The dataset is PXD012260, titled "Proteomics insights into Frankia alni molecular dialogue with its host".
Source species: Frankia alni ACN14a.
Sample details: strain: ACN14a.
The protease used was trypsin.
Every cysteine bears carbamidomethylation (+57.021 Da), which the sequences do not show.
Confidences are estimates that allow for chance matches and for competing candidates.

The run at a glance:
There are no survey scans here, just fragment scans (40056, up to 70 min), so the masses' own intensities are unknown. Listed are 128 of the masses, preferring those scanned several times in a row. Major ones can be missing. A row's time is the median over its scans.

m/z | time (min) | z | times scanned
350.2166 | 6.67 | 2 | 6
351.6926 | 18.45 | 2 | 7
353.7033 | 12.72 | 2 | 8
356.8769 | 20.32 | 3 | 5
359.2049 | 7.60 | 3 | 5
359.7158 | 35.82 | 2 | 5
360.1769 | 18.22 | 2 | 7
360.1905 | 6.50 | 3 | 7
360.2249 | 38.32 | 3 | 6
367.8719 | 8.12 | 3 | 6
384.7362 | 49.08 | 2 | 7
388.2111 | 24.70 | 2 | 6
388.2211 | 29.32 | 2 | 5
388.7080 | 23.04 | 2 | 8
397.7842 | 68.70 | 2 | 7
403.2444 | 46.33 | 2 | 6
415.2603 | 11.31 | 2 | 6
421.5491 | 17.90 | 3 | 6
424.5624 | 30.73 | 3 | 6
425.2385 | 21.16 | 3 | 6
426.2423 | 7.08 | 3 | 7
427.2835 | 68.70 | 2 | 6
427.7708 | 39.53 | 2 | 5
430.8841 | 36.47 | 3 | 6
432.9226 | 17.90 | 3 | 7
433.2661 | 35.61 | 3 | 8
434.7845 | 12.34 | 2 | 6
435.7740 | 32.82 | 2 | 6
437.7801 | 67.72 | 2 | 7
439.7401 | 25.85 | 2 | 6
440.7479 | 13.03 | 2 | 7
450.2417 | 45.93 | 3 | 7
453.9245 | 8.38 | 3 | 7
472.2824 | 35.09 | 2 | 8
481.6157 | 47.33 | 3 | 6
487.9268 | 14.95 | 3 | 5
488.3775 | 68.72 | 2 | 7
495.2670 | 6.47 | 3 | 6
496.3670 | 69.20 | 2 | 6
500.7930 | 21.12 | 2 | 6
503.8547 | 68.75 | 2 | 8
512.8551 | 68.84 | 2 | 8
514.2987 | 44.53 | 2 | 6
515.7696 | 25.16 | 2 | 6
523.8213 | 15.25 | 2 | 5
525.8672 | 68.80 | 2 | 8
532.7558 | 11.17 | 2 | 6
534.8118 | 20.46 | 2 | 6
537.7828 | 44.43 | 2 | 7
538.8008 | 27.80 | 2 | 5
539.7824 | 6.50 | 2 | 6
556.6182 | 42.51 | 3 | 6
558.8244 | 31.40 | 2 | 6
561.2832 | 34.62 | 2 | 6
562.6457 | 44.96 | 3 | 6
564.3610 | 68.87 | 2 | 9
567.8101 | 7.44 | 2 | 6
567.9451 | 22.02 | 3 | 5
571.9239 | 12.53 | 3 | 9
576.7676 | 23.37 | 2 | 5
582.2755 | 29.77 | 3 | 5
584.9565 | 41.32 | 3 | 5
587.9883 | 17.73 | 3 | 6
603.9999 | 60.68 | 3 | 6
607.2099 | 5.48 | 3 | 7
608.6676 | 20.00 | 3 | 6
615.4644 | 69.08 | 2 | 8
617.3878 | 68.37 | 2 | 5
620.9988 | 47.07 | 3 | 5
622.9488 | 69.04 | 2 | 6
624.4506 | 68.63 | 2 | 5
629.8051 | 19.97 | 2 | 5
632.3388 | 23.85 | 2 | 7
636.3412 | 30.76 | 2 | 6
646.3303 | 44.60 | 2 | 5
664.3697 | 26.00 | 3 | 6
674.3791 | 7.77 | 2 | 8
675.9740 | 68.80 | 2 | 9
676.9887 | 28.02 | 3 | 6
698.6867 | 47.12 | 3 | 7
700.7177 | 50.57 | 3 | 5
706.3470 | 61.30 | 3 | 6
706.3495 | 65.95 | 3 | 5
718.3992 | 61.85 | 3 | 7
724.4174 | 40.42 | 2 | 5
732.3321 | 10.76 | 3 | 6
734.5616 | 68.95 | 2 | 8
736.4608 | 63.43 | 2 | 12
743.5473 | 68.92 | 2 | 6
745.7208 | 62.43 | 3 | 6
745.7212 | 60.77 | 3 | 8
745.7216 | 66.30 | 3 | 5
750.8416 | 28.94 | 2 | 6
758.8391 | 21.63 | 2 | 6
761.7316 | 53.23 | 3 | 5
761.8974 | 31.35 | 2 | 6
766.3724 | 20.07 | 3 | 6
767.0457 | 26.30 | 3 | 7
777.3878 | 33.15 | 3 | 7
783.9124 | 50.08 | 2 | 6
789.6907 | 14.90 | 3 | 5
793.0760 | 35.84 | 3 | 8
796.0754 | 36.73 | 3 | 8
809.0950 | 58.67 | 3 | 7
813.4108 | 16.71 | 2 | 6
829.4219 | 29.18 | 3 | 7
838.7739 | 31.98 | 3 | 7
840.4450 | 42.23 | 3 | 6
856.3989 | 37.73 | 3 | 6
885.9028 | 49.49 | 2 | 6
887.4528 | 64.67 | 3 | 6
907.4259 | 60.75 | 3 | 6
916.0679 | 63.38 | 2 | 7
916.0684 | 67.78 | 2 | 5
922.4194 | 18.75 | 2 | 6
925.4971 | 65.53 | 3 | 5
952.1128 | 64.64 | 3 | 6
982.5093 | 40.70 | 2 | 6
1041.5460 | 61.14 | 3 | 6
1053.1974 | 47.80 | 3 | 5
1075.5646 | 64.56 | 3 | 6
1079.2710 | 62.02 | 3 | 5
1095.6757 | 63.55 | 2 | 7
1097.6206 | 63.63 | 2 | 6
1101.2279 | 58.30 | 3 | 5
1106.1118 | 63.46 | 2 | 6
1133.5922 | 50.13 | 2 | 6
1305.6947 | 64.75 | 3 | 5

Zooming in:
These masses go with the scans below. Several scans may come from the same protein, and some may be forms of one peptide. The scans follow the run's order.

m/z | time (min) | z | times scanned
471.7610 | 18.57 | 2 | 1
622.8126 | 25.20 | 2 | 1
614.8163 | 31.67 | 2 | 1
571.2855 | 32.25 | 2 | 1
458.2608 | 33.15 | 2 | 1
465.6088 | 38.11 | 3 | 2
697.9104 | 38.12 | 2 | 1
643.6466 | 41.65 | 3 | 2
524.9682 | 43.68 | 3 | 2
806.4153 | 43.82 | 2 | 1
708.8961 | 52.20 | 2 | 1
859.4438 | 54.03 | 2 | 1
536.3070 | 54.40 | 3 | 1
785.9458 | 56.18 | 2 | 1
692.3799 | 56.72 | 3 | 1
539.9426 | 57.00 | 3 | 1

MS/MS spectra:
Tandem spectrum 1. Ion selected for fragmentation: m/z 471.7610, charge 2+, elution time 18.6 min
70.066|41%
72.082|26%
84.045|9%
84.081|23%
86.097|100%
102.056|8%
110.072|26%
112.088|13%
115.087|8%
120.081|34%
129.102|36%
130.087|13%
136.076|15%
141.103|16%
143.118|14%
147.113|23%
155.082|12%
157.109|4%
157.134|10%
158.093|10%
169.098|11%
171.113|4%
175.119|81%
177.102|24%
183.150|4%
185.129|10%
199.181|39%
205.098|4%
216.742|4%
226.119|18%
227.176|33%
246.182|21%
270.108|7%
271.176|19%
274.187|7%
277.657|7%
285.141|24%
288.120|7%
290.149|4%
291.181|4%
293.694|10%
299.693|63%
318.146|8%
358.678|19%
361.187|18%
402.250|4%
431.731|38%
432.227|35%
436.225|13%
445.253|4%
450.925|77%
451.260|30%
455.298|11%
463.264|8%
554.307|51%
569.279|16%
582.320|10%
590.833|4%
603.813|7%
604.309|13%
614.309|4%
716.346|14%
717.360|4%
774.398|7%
Matched peaks:
84.081,K-17 immonium
86.097,L/I immonium
110.072,H immonium
120.081,F immonium
129.102,y(1)-18
130.087,y(1)-17
147.113,y(1)
199.181,a(2)
227.176,b(2)
285.141,y(5)^2+
358.678,y(6)^2+
569.279,y(5)
716.346,y(6)
Matches:
  LLFHGNNK (prob. 95%)

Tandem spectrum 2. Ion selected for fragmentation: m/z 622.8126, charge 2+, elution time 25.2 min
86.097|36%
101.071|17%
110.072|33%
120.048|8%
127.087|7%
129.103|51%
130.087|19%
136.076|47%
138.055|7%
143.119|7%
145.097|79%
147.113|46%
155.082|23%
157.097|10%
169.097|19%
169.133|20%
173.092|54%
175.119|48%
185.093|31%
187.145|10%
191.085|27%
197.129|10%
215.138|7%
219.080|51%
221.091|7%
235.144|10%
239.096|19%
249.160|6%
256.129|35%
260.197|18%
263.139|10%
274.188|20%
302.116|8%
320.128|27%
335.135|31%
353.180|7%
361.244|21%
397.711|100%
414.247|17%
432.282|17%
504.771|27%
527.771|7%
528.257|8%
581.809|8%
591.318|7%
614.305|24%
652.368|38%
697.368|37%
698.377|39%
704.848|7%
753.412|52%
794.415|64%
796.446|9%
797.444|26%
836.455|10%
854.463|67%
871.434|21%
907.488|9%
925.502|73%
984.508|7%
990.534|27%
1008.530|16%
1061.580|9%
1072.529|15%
Matched peaks:
86.097,L/I immonium
129.103,y(1)-18
130.087,y(1)-17
136.076,Y immonium
145.097,a(2)
147.113,y(1)
155.082,b(2)-18
173.092,b(2)
187.145,internal-TL-28
191.085,internal-AM(+15.99)-28
197.129,internal-TL-18
215.138,internal-TL
219.080,internal-AM(+15.99)
221.091,internal-GY
256.129,b(3)-64
260.197,y(2)
302.116,b(3)-18
320.128,b(3)
361.244,y(3)
432.282,y(4)
527.771,y(10)-18^2+
528.257,y(10)-17^2+
614.305,precursor-17^2+
652.368,y(6)
753.412,y(7)
836.455,y(8)-18
854.463,y(8)
907.488,y(9)-18
925.502,y(9)
1008.530,y(10)-64
1072.529,y(10)
Matches:
  TAM(+15.99)ATTGYATLK (prob. 99%)

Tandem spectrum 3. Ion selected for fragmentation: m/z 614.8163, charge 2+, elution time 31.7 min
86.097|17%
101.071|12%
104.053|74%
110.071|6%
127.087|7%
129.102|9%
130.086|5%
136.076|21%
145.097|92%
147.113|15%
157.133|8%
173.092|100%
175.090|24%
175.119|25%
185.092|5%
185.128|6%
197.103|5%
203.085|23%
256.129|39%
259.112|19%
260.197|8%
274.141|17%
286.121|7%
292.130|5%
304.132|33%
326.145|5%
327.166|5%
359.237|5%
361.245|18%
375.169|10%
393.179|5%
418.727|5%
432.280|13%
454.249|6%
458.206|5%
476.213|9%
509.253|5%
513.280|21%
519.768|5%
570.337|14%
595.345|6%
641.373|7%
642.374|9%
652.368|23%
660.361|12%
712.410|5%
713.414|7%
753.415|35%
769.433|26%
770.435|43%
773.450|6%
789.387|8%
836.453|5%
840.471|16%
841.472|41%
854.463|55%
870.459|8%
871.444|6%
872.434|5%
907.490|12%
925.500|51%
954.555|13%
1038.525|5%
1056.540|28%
Compared with scan 2, the neutral mass is about 15.99 Da lighter. Shared peaks include that scan's y(1), y(2), y(3), y(4), y(6), y(7), y(8) and y(9). Moved by the same mass: that scan's b(3) to 304.132, y(10) to 1056.540.
Matched peaks:
86.097,L/I immonium
104.053,M immonium
129.102,y(1)-18
130.086,y(1)-17
136.076,Y immonium
145.097,a(2)
147.113,y(1)
173.092,b(2)
175.090,internal-AM-28
203.085,internal-AM
260.197,y(2)
286.121,b(3)-18
292.130,internal-GYA
304.132,b(3)
361.245,y(3)
375.169,b(4)
393.179,internal-TGYA
418.727,y(8)-18^2+
432.280,y(4)
454.249,y(9)-18^2+
458.206,b(5)-18
476.213,b(5)
519.768,y(10)-18^2+
595.345,y(5)
652.368,y(6)
753.415,y(7)
836.453,y(8)-18
854.463,y(8)
907.490,y(9)-18
925.500,y(9)
1038.525,y(10)-18
1056.540,y(10)
Matches:
  TAMATTGYATLK (prob. 99%)
Further peaks fit a co-eluting peptide: SSVLAGAAPQAVR [z=2] - y(1) 175.119, b(3) 274.141, y(5) 570.337, y(6) 641.373, y(7) 712.410, y(8) 769.433, y(9) 840.471

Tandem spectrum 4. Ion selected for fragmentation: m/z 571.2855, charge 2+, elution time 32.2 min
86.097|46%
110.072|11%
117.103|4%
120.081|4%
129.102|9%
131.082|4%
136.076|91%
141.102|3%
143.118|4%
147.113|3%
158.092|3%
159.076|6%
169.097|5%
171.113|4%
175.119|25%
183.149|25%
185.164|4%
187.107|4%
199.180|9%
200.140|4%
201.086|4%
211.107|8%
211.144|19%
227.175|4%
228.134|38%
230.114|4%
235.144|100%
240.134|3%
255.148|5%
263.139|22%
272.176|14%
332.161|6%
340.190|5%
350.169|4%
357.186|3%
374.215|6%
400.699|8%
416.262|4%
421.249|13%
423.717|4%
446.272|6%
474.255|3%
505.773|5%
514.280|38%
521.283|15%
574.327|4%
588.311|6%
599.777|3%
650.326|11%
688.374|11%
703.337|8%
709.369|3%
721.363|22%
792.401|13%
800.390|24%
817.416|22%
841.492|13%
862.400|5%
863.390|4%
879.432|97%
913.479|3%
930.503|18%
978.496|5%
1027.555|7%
Matched peaks:
120.081,F immonium
131.082,internal-SA-28
136.076,Y immonium
158.092,y(1)-17
159.076,internal-SA
169.097,internal-VS-18
175.119,y(1)
187.107,internal-VS
201.086,internal-AE
230.114,internal-SAA
235.144,a(2)
263.139,b(2)
332.161,b(3)-18
350.169,b(3)
357.186,y(3)-17
374.215,y(3)
521.283,y(4)
650.326,y(5)
721.363,y(6)
792.401,y(7)
862.400,y(8)-17
879.432,y(8)
978.496,y(9)
Matches:
  YVSAAEFAQR (prob. 99%)

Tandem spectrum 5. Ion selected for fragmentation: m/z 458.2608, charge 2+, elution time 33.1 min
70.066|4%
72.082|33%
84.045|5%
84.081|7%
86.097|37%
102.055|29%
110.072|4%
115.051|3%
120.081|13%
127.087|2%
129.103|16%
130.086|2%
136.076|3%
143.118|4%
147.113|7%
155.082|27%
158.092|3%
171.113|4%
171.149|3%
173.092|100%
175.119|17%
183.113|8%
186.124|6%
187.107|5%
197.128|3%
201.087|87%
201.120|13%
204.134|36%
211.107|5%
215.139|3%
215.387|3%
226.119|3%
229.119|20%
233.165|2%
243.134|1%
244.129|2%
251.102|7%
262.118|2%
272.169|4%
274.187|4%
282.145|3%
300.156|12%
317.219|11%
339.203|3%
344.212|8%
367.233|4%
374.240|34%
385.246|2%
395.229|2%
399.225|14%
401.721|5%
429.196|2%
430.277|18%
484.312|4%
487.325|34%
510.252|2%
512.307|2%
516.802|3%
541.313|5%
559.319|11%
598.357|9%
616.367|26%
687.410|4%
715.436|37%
Matched peaks:
72.082,V immonium
84.045,E-18 immonium
84.081,K-17 immonium
86.097,L/I immonium
102.055,E immonium
129.103,y(1)-18
130.086,y(1)-17
143.118,internal-IG-28
147.113,y(1)
171.113,internal-IG
173.092,a(2)
186.124,y(2)-18
187.107,y(2)-17
201.087,b(2)
204.134,y(2)
211.107,internal-EV-18
215.139,internal-EI-28
229.119,internal-EV
243.134,internal-EI
282.145,b(3)-18
300.156,b(3)
317.219,y(3)
374.240,y(4)
399.225,internal-VEIG
429.196,b(4)
487.325,y(5)
598.357,y(6)-18
616.367,y(6)
715.436,y(7)
Matches:
  AEVEIGIGK (prob. 99%)

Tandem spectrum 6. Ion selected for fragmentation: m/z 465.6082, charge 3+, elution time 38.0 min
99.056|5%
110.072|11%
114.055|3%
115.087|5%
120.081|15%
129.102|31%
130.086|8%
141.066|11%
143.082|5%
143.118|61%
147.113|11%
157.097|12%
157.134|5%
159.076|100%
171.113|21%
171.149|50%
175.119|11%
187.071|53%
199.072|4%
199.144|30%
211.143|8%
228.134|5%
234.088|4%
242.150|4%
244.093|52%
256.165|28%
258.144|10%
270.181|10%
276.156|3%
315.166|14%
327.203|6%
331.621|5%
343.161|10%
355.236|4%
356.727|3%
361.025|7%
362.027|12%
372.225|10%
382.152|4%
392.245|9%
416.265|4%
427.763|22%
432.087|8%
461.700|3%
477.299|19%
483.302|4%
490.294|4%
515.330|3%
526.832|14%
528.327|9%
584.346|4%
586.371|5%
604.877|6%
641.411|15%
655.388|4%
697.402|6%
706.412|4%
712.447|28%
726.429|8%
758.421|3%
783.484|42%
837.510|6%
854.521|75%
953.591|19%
Matched peaks:
115.087,internal-AA-28
129.102,y(1)-18
130.086,y(1)-17
143.082,internal-AA
143.118,internal-VA-28
147.113,y(1)
157.097,internal-GV
159.076,a(2)
171.113,internal-VA
171.149,internal-VV-28
187.071,b(2)
199.144,internal-VV
228.134,internal-AGV
242.150,internal-VAA
244.093,b(3)
256.165,internal-GVV
258.144,y(2)-17
270.181,internal-VVA
315.166,a(4)
327.203,internal-AGVV
343.161,b(4)
355.236,internal-GVVV
356.727,y(6)^2+
372.225,y(3)
392.245,y(7)^2+
427.763,y(8)^2+
477.299,y(9)^2+
526.832,y(10)^2+
528.327,y(4)
604.877,y(12)^2+
641.411,y(5)
712.447,y(6)
783.484,y(7)
854.521,y(8)
953.591,y(9)
Matches:
  DAGVVVAAALRPQK (prob. 99%)

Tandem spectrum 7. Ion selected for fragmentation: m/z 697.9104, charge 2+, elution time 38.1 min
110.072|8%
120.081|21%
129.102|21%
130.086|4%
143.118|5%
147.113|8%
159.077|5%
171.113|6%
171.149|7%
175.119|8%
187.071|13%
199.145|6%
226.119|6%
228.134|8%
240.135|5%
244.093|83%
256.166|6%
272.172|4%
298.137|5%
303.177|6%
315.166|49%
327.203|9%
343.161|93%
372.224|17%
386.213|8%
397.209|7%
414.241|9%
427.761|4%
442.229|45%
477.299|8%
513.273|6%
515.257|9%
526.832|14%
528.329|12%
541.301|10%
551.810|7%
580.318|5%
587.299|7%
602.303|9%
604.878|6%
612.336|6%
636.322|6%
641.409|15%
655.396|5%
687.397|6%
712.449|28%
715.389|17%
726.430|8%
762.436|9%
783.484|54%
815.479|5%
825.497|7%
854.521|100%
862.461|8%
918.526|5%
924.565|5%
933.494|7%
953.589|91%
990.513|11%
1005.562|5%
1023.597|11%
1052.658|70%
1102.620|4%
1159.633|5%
The same neutral mass as scan 6, in a different charge state and at about the same time. Shared peaks include that scan's y(6), y(7), y(8), y(8)^2+, y(9), y(9)^2+, y(10)^2+ and y(12)^2+.
Matched peaks:
129.102,y(1)-18
130.086,y(1)-17
143.118,internal-VA-28
147.113,y(1)
159.077,a(2)
171.113,internal-VA
171.149,internal-VV-28
187.071,b(2)
199.145,internal-VV
226.119,internal-PQ
228.134,internal-AGV
244.093,b(3)
256.166,internal-GVV
315.166,a(4)
327.203,internal-AGVV
343.161,b(4)
372.224,y(3)
427.761,y(8)^2+
442.229,b(5)
477.299,y(9)^2+
526.832,y(10)^2+
528.329,y(4)
541.301,b(6)
604.878,y(12)^2+
612.336,b(7)
641.409,y(5)
712.449,y(6)
783.484,y(7)
854.521,y(8)
953.589,y(9)
1023.597,b(11)
1052.658,y(10)
Matches:
  DAGVVVAAALRPQK (prob. 99%)
Further peaks fit a co-eluting peptide: RPGGSFIFAGPSGVGKTELSK [z=3] - b(6) 602.303, b(7) 715.389, y(7) 762.436, b(8) 862.461, y(9) 918.526, b(9) 933.494, b(10) 990.513, y(10) 1005.562, y(12) 1159.633

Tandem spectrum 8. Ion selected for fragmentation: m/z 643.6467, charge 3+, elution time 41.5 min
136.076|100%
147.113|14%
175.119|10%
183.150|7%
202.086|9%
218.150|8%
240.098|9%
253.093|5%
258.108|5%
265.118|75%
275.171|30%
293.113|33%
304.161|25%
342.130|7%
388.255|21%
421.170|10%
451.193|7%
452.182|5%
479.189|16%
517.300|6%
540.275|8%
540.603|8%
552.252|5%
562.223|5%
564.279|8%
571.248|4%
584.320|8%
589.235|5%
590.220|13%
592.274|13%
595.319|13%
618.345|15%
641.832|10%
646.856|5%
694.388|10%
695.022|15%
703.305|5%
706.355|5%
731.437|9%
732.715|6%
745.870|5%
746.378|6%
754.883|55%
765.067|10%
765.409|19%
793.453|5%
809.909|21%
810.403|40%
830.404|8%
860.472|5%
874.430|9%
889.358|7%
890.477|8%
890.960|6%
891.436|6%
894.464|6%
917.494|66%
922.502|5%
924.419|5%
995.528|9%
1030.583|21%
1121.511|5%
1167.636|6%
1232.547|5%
Matched peaks:
136.076,Y immonium
147.113,y(1)
218.150,y(2)
240.098,internal-EQ-18
253.093,internal-DH
258.108,internal-EQ
265.118,a(2)
275.171,y(3)
293.113,b(2)
342.130,internal-PED
388.255,y(4)
421.170,b(3)
479.189,internal-PEDH
517.300,y(5)
584.320,y(11)^2+
592.274,internal-PEDHI
618.345,y(6)
641.832,y(12)^2+
706.355,y(13)^2+
731.437,y(7)
745.870,y(14)-18^2+
746.378,y(14)-18^2+ iso1
754.883,y(14)^2+
809.909,y(15)-18^2+
810.403,y(15)-17^2+
860.472,y(8)
874.430,y(16)-18^2+
917.494,y(9)
1030.583,y(10)
1167.636,y(11)
Matches:
  YEQPEDHIGELTEIGAK (prob. 99%)

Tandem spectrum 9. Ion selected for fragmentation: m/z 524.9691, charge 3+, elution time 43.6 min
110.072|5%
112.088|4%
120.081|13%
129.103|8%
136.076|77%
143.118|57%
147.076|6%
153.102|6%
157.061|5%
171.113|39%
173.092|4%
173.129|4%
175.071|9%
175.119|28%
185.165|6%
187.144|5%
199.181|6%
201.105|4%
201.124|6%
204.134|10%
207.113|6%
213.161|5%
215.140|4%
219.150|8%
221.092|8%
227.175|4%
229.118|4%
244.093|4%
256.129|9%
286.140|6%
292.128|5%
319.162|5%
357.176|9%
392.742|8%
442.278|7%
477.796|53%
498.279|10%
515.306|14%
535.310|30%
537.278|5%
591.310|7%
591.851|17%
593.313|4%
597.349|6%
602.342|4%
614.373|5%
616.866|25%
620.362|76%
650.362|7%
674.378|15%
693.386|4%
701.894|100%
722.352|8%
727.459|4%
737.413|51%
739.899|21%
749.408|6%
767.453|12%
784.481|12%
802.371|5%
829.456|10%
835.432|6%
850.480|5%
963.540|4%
Matched peaks:
112.088,R-17 immonium
136.076,Y immonium
143.118,a(2)
153.102,b(2)-18
171.113,b(2)
175.119,y(1)
185.165,internal-IV-28
201.124,internal-LD-28
213.161,internal-IV
221.092,internal-YG
229.118,internal-LD
286.140,internal-GLD
292.128,internal-AYG
357.176,internal-GLDA
392.742,y(7)^2+
442.278,y(8)^2+
477.796,y(9)^2+
498.279,y(4)-17
515.306,y(4)
535.310,y(10)^2+
591.851,y(11)^2+
597.349,y(5)-17
614.373,y(5)
620.362,y(12)^2+
693.386,y(13)-17^2+
701.894,y(13)^2+
727.459,y(6)
737.413,y(14)^2+
767.453,y(7)-17
784.481,y(7)
Matches:
  VAYGLDAVGIVPSRR (prob. 99%)

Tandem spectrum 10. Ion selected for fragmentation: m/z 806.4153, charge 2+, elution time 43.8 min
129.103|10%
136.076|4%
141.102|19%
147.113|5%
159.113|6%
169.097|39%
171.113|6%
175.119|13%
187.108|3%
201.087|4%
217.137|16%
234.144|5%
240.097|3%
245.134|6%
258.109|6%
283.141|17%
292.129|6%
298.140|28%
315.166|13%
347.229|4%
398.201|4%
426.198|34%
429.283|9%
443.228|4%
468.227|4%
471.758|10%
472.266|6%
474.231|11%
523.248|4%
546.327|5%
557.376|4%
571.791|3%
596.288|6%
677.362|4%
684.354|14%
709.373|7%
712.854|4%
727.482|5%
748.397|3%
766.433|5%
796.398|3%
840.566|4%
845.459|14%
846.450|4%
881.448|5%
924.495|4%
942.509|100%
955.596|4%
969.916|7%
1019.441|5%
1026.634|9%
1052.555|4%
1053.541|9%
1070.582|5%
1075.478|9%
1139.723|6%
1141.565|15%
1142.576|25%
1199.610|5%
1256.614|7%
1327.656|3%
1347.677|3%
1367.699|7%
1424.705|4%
Matched peaks:
129.103,y(1)-18
147.113,y(1)
217.137,a(2)
234.144,y(2)
245.134,b(2)
298.140,internal-PAE
347.229,y(3)
426.198,internal-PAEQ
468.227,internal-PPAMA
471.758,y(9)^2+
523.248,internal-PAEQP
546.327,y(5)
596.288,internal-PPAMAQ
677.362,y(6)
684.354,y(13)^2+
748.397,y(7)
845.459,y(8)
924.495,y(9)-18
942.509,y(9)
1052.555,y(10)-18
1053.541,y(10)-17
1070.582,y(10)
1199.610,y(11)
1367.699,y(13)
Matches:
  MLPAEQPPAMAQLSK (prob. 99%)

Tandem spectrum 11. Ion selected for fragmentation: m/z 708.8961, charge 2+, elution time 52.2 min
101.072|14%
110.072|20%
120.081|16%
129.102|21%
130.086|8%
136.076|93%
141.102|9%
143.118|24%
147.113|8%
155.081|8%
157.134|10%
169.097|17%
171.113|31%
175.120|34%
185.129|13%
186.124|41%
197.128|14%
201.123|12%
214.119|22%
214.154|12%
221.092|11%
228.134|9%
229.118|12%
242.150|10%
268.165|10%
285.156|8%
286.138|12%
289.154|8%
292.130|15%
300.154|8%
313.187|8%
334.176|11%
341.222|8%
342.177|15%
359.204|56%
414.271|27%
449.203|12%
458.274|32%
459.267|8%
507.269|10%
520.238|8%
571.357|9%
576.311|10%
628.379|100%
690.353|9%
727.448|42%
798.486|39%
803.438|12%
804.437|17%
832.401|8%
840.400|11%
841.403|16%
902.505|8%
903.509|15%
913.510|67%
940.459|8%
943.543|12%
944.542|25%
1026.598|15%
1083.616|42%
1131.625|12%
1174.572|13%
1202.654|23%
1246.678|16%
Against scan 9, this peptide measures about 156.11 Da lighter. Shared peaks include that scan's b(2) and y(1). Moved by the same mass: scan 9's y(4) to 359.204 (y(3) here), y(5) to 458.274 (y(4) here), y(6) to 571.357 (y(5) here), y(7) to 628.379 (y(6) here).
Matched peaks:
136.076,Y immonium
143.118,a(2)
171.113,b(2)
175.120,y(1)
197.128,internal-VP
201.123,internal-LD-28
221.092,internal-YG
228.134,internal-AVG
229.118,internal-LD
286.138,internal-GLD
292.130,internal-AYG
300.154,internal-LDA
334.176,b(3)
342.177,y(3)-17
359.204,y(3)
449.203,internal-YGLD
458.274,y(4)
571.357,y(5)
628.379,y(6)
690.353,b(7)
727.448,y(7)
798.486,y(8)
913.510,y(9)
1026.598,y(10)
1083.616,y(11)
1246.678,y(12)
Matches:
  VAYGLDAVGIVPSR (prob. 99%)
Further peaks fit a co-eluting peptide: NVADLVNISSVAGR [z=2] - b(2) 214.119, b(3) 285.156, y(6) 576.311, y(8) 803.438, y(9) 902.505

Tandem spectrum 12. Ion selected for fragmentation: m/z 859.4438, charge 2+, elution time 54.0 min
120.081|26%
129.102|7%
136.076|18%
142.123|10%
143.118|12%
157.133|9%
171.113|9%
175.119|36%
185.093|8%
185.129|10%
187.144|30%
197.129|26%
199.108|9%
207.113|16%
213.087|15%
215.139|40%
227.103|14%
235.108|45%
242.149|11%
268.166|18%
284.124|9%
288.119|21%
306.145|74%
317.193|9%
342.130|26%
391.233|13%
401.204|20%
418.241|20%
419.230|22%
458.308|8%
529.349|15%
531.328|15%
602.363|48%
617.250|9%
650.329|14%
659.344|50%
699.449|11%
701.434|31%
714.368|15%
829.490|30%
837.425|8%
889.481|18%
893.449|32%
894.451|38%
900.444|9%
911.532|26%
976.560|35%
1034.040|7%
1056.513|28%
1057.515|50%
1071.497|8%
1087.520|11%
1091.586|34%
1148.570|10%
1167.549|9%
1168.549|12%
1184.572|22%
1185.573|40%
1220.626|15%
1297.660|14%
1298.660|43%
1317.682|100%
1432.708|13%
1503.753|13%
Matched peaks:
120.081,F immonium
143.118,internal-VA-28
157.133,internal-AL-28
171.113,internal-VA
175.119,y(1)
185.093,internal-DP-28
185.129,internal-AL
187.144,a(2)
197.129,b(2)-18
199.108,internal-PE-28
213.087,internal-DP
215.139,b(2)
227.103,internal-PE
268.166,b(3)-18
284.124,internal-ADP
288.119,internal-TAD
317.193,y(3)
342.130,internal-DPE
401.204,b(4)
418.241,y(4)
531.328,y(5)
602.363,y(6)
659.344,y(12)^2+
701.434,y(7)
829.490,y(8)
976.560,y(9)
1091.586,y(10)
1220.626,y(11)
1317.682,y(12)
1432.708,y(13)
1503.753,y(14)
Matches:
  LTADPEDFQVALTAAR (prob. 99%)

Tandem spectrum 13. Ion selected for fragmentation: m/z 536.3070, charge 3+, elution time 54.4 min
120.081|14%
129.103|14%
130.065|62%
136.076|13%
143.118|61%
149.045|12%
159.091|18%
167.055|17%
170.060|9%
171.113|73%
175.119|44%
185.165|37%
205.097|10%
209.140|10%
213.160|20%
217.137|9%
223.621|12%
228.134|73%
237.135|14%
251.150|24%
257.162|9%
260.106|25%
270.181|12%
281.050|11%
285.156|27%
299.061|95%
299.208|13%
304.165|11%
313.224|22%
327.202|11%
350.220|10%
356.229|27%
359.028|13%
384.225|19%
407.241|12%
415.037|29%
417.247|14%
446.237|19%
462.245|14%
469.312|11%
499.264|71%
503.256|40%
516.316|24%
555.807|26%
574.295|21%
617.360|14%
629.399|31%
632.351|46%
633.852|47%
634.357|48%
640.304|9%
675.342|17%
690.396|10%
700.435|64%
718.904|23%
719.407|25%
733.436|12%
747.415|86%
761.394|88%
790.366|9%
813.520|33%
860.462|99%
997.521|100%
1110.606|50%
Matched peaks:
143.118,a(2)
159.091,W immonium
171.113,b(2)
175.119,y(1)
185.165,internal-VL-28
209.140,internal-HV-28
213.160,internal-VL
228.134,b(3)
237.135,internal-HV
251.150,internal-LH
270.181,internal-LGV
285.156,internal-GGLG
327.202,internal-GLGV
350.220,internal-VLH
407.241,internal-GVLH
462.245,y(3)
499.264,y(8)^2+
555.807,y(9)^2+
632.351,y(5)
633.852,y(11)^2+
634.357,y(11)^2+ iso1
690.396,y(12)^2+
718.904,y(13)^2+
719.407,y(13)^2+ iso1
747.415,y(14)^2+
761.394,y(6)
860.462,y(7)
997.521,y(8)
1110.606,y(9)
Matches:
  LGGLGVLHVEGLWTR (prob. 99%)

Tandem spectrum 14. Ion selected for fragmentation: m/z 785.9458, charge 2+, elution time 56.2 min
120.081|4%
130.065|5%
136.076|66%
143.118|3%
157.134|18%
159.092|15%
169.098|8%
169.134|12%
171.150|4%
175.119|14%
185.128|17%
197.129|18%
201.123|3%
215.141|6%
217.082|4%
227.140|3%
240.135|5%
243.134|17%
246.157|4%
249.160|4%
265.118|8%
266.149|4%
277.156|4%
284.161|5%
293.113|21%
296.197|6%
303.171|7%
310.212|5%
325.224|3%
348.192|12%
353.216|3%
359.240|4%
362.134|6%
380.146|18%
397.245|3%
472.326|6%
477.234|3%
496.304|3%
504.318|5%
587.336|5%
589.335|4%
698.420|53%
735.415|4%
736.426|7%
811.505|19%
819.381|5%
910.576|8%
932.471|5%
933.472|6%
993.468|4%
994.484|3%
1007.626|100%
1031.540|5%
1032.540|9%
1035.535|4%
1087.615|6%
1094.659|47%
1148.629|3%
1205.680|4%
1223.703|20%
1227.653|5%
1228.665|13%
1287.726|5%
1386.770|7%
Matched peaks:
136.076,Y immonium
157.134,a(2)
169.134,internal-PV-28
175.119,y(1)
185.128,b(2)
197.129,internal-PV
215.141,internal-EL-28
217.082,internal-ES
243.134,internal-EL
246.157,y(2)
249.160,internal-LY-28
265.118,internal-YE-28
266.149,internal-SPV-18
277.156,internal-LY
284.161,internal-SPV
293.113,internal-YE
310.212,internal-PVL
348.192,b(3)
359.240,y(3)
362.134,internal-YES-18
380.146,internal-YES
397.245,internal-SPVL
472.326,y(4)
477.234,b(4)
504.318,y(9)^2+
698.420,y(6)
811.505,y(7)
910.576,y(8)
1007.626,y(9)
1094.659,y(10)
1223.703,y(11)
1386.770,y(12)
Matches:
  ALYESPVLPELIAR (prob. 99%)

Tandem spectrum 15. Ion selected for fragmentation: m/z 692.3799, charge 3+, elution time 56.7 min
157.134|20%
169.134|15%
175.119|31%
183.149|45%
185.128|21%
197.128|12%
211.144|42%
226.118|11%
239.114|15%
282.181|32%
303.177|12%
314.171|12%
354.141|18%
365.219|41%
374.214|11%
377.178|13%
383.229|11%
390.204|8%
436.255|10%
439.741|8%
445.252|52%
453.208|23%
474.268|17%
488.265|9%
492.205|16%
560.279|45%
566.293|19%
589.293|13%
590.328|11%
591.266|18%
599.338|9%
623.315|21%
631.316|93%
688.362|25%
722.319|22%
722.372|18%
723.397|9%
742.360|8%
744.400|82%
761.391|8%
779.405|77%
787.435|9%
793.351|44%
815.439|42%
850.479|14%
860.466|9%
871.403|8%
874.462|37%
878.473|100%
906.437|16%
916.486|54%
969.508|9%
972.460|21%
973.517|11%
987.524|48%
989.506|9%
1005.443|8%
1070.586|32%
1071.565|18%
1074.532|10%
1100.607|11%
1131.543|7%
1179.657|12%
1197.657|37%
Matched peaks:
157.134,internal-LA-28
169.134,internal-VP-28
175.119,y(1)
183.149,internal-PL-28
185.128,internal-LA
197.128,internal-VP
211.144,internal-PL
239.114,b(2)
282.181,internal-PLA
303.177,y(3)
354.141,b(3)
374.214,y(4)
383.229,internal-PLAT
390.204,b(8)^2+
439.741,b(9)^2+
445.252,y(5)
453.208,b(4)
488.265,b(10)^2+
560.279,y(6)
566.293,b(5)
590.328,y(13)-18^2+
599.338,y(13)^2+
623.315,b(6)
631.316,y(7)
744.400,y(8)
761.391,b(8)-18
779.405,b(8)
815.439,y(9)
850.479,a(9)
860.466,b(9)-18
878.473,b(9)
916.486,y(10)
969.508,y(11)-18
987.524,y(11)
1100.607,y(12)
1179.657,y(13)-18
1197.657,y(13)
Matches:
  THDVLGVGVPLATAIADAAGAR (prob. 99%)

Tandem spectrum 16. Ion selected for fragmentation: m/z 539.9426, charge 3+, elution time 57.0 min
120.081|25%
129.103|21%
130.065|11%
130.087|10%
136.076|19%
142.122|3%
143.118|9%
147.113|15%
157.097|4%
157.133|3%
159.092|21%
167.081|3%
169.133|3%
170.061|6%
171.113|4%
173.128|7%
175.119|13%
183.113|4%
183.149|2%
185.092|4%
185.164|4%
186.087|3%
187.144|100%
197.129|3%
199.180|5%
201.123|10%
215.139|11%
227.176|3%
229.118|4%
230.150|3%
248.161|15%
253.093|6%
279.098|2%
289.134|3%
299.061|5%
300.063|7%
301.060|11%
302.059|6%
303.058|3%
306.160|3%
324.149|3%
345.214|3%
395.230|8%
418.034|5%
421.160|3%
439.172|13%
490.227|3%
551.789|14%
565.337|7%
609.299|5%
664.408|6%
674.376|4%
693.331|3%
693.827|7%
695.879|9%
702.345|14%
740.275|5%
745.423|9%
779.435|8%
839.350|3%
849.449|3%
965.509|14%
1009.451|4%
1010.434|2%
Matched peaks:
120.081,F immonium
129.103,y(1)-18
130.087,y(1)-17
143.118,internal-GL-28
147.113,y(1)
157.097,internal-VG
159.092,W immonium
171.113,internal-GL
187.144,a(2)
197.129,b(2)-18
215.139,b(2)
230.150,y(2)-18
248.161,y(2)
253.093,internal-DH
324.149,internal-HW
395.230,y(3)
439.172,internal-WDH
551.789,y(9)^2+
565.337,y(5)
609.299,y(10)^2+
664.408,y(6)
693.331,y(11)-18^2+
693.827,y(11)-17^2+
702.345,y(11)^2+
779.435,y(7)
965.509,y(8)
Matches:
  TLWDHWDVGLFTK (prob. 99%)

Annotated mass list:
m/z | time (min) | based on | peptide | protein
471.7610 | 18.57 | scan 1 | LLFHGNNK | lysA
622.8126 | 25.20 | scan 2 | TAM(+15.99)ATTGYATLK | Inosine-5'-monophosphate dehydrogenase (Q0RRL4)
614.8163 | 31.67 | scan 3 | TAMATTGYATLK | Inosine-5'-monophosphate dehydrogenase (Q0RRL4)
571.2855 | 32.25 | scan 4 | YVSAAEFAQR | Uncharacterized protein (Q0RMB3)
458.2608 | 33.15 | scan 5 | AEVEIGIGK | Inosine-5'-monophosphate dehydrogenase (Q0RRL4)
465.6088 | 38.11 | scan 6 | DAGVVVAAALRPQK | Inosine-5'-monophosphate dehydrogenase (Q0RRL4)
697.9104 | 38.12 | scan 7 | DAGVVVAAALRPQK | Inosine-5'-monophosphate dehydrogenase (Q0RRL4)
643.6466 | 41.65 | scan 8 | YEQPEDHIGELTEIGAK | Inosine-5'-monophosphate dehydrogenase (Q0RRL4)
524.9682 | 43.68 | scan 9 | VAYGLDAVGIVPSRR | Inosine-5'-monophosphate dehydrogenase (Q0RRL4)
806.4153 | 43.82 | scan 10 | MLPAEQPPAMAQLSK | Uncharacterized protein (Q0RMB3)
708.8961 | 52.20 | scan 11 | VAYGLDAVGIVPSR | Inosine-5'-monophosphate dehydrogenase (Q0RRL4)
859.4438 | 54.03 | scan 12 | LTADPEDFQVALTAAR | Uncharacterized protein (Q0RMB3)
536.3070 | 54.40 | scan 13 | LGGLGVLHVEGLWTR | Inosine-5'-monophosphate dehydrogenase (Q0RRL4)
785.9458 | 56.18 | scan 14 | ALYESPVLPELIAR | Inosine-5'-monophosphate dehydrogenase (Q0RRL4)
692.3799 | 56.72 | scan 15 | THDVLGVGVPLATAIADAAGAR | Inosine-5'-monophosphate dehydrogenase (Q0RRL4)
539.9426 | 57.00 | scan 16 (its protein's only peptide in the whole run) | TLWDHWDVGLFTK | Membrane protein (Q0RAR2) (rests on one peptide)

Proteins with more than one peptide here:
- Scans 2, 3, 5, 6, 7, 8, 9, 11, 13, 14 and 15: 9 peptides of Inosine-5'-monophosphate dehydrogenase (FRAAL1140, Q0RRL4). These scans cover residues 2-10, 14-28, 70-101, 113-126, 133-146, 228-249 and 352-363 of its 376 residues.
- Scans 4, 10 and 12: 3 peptides of Uncharacterized protein (FRAAL2692, Q0RMB3). These scans cover residues 227-241 and 255-280 of its 321 residues.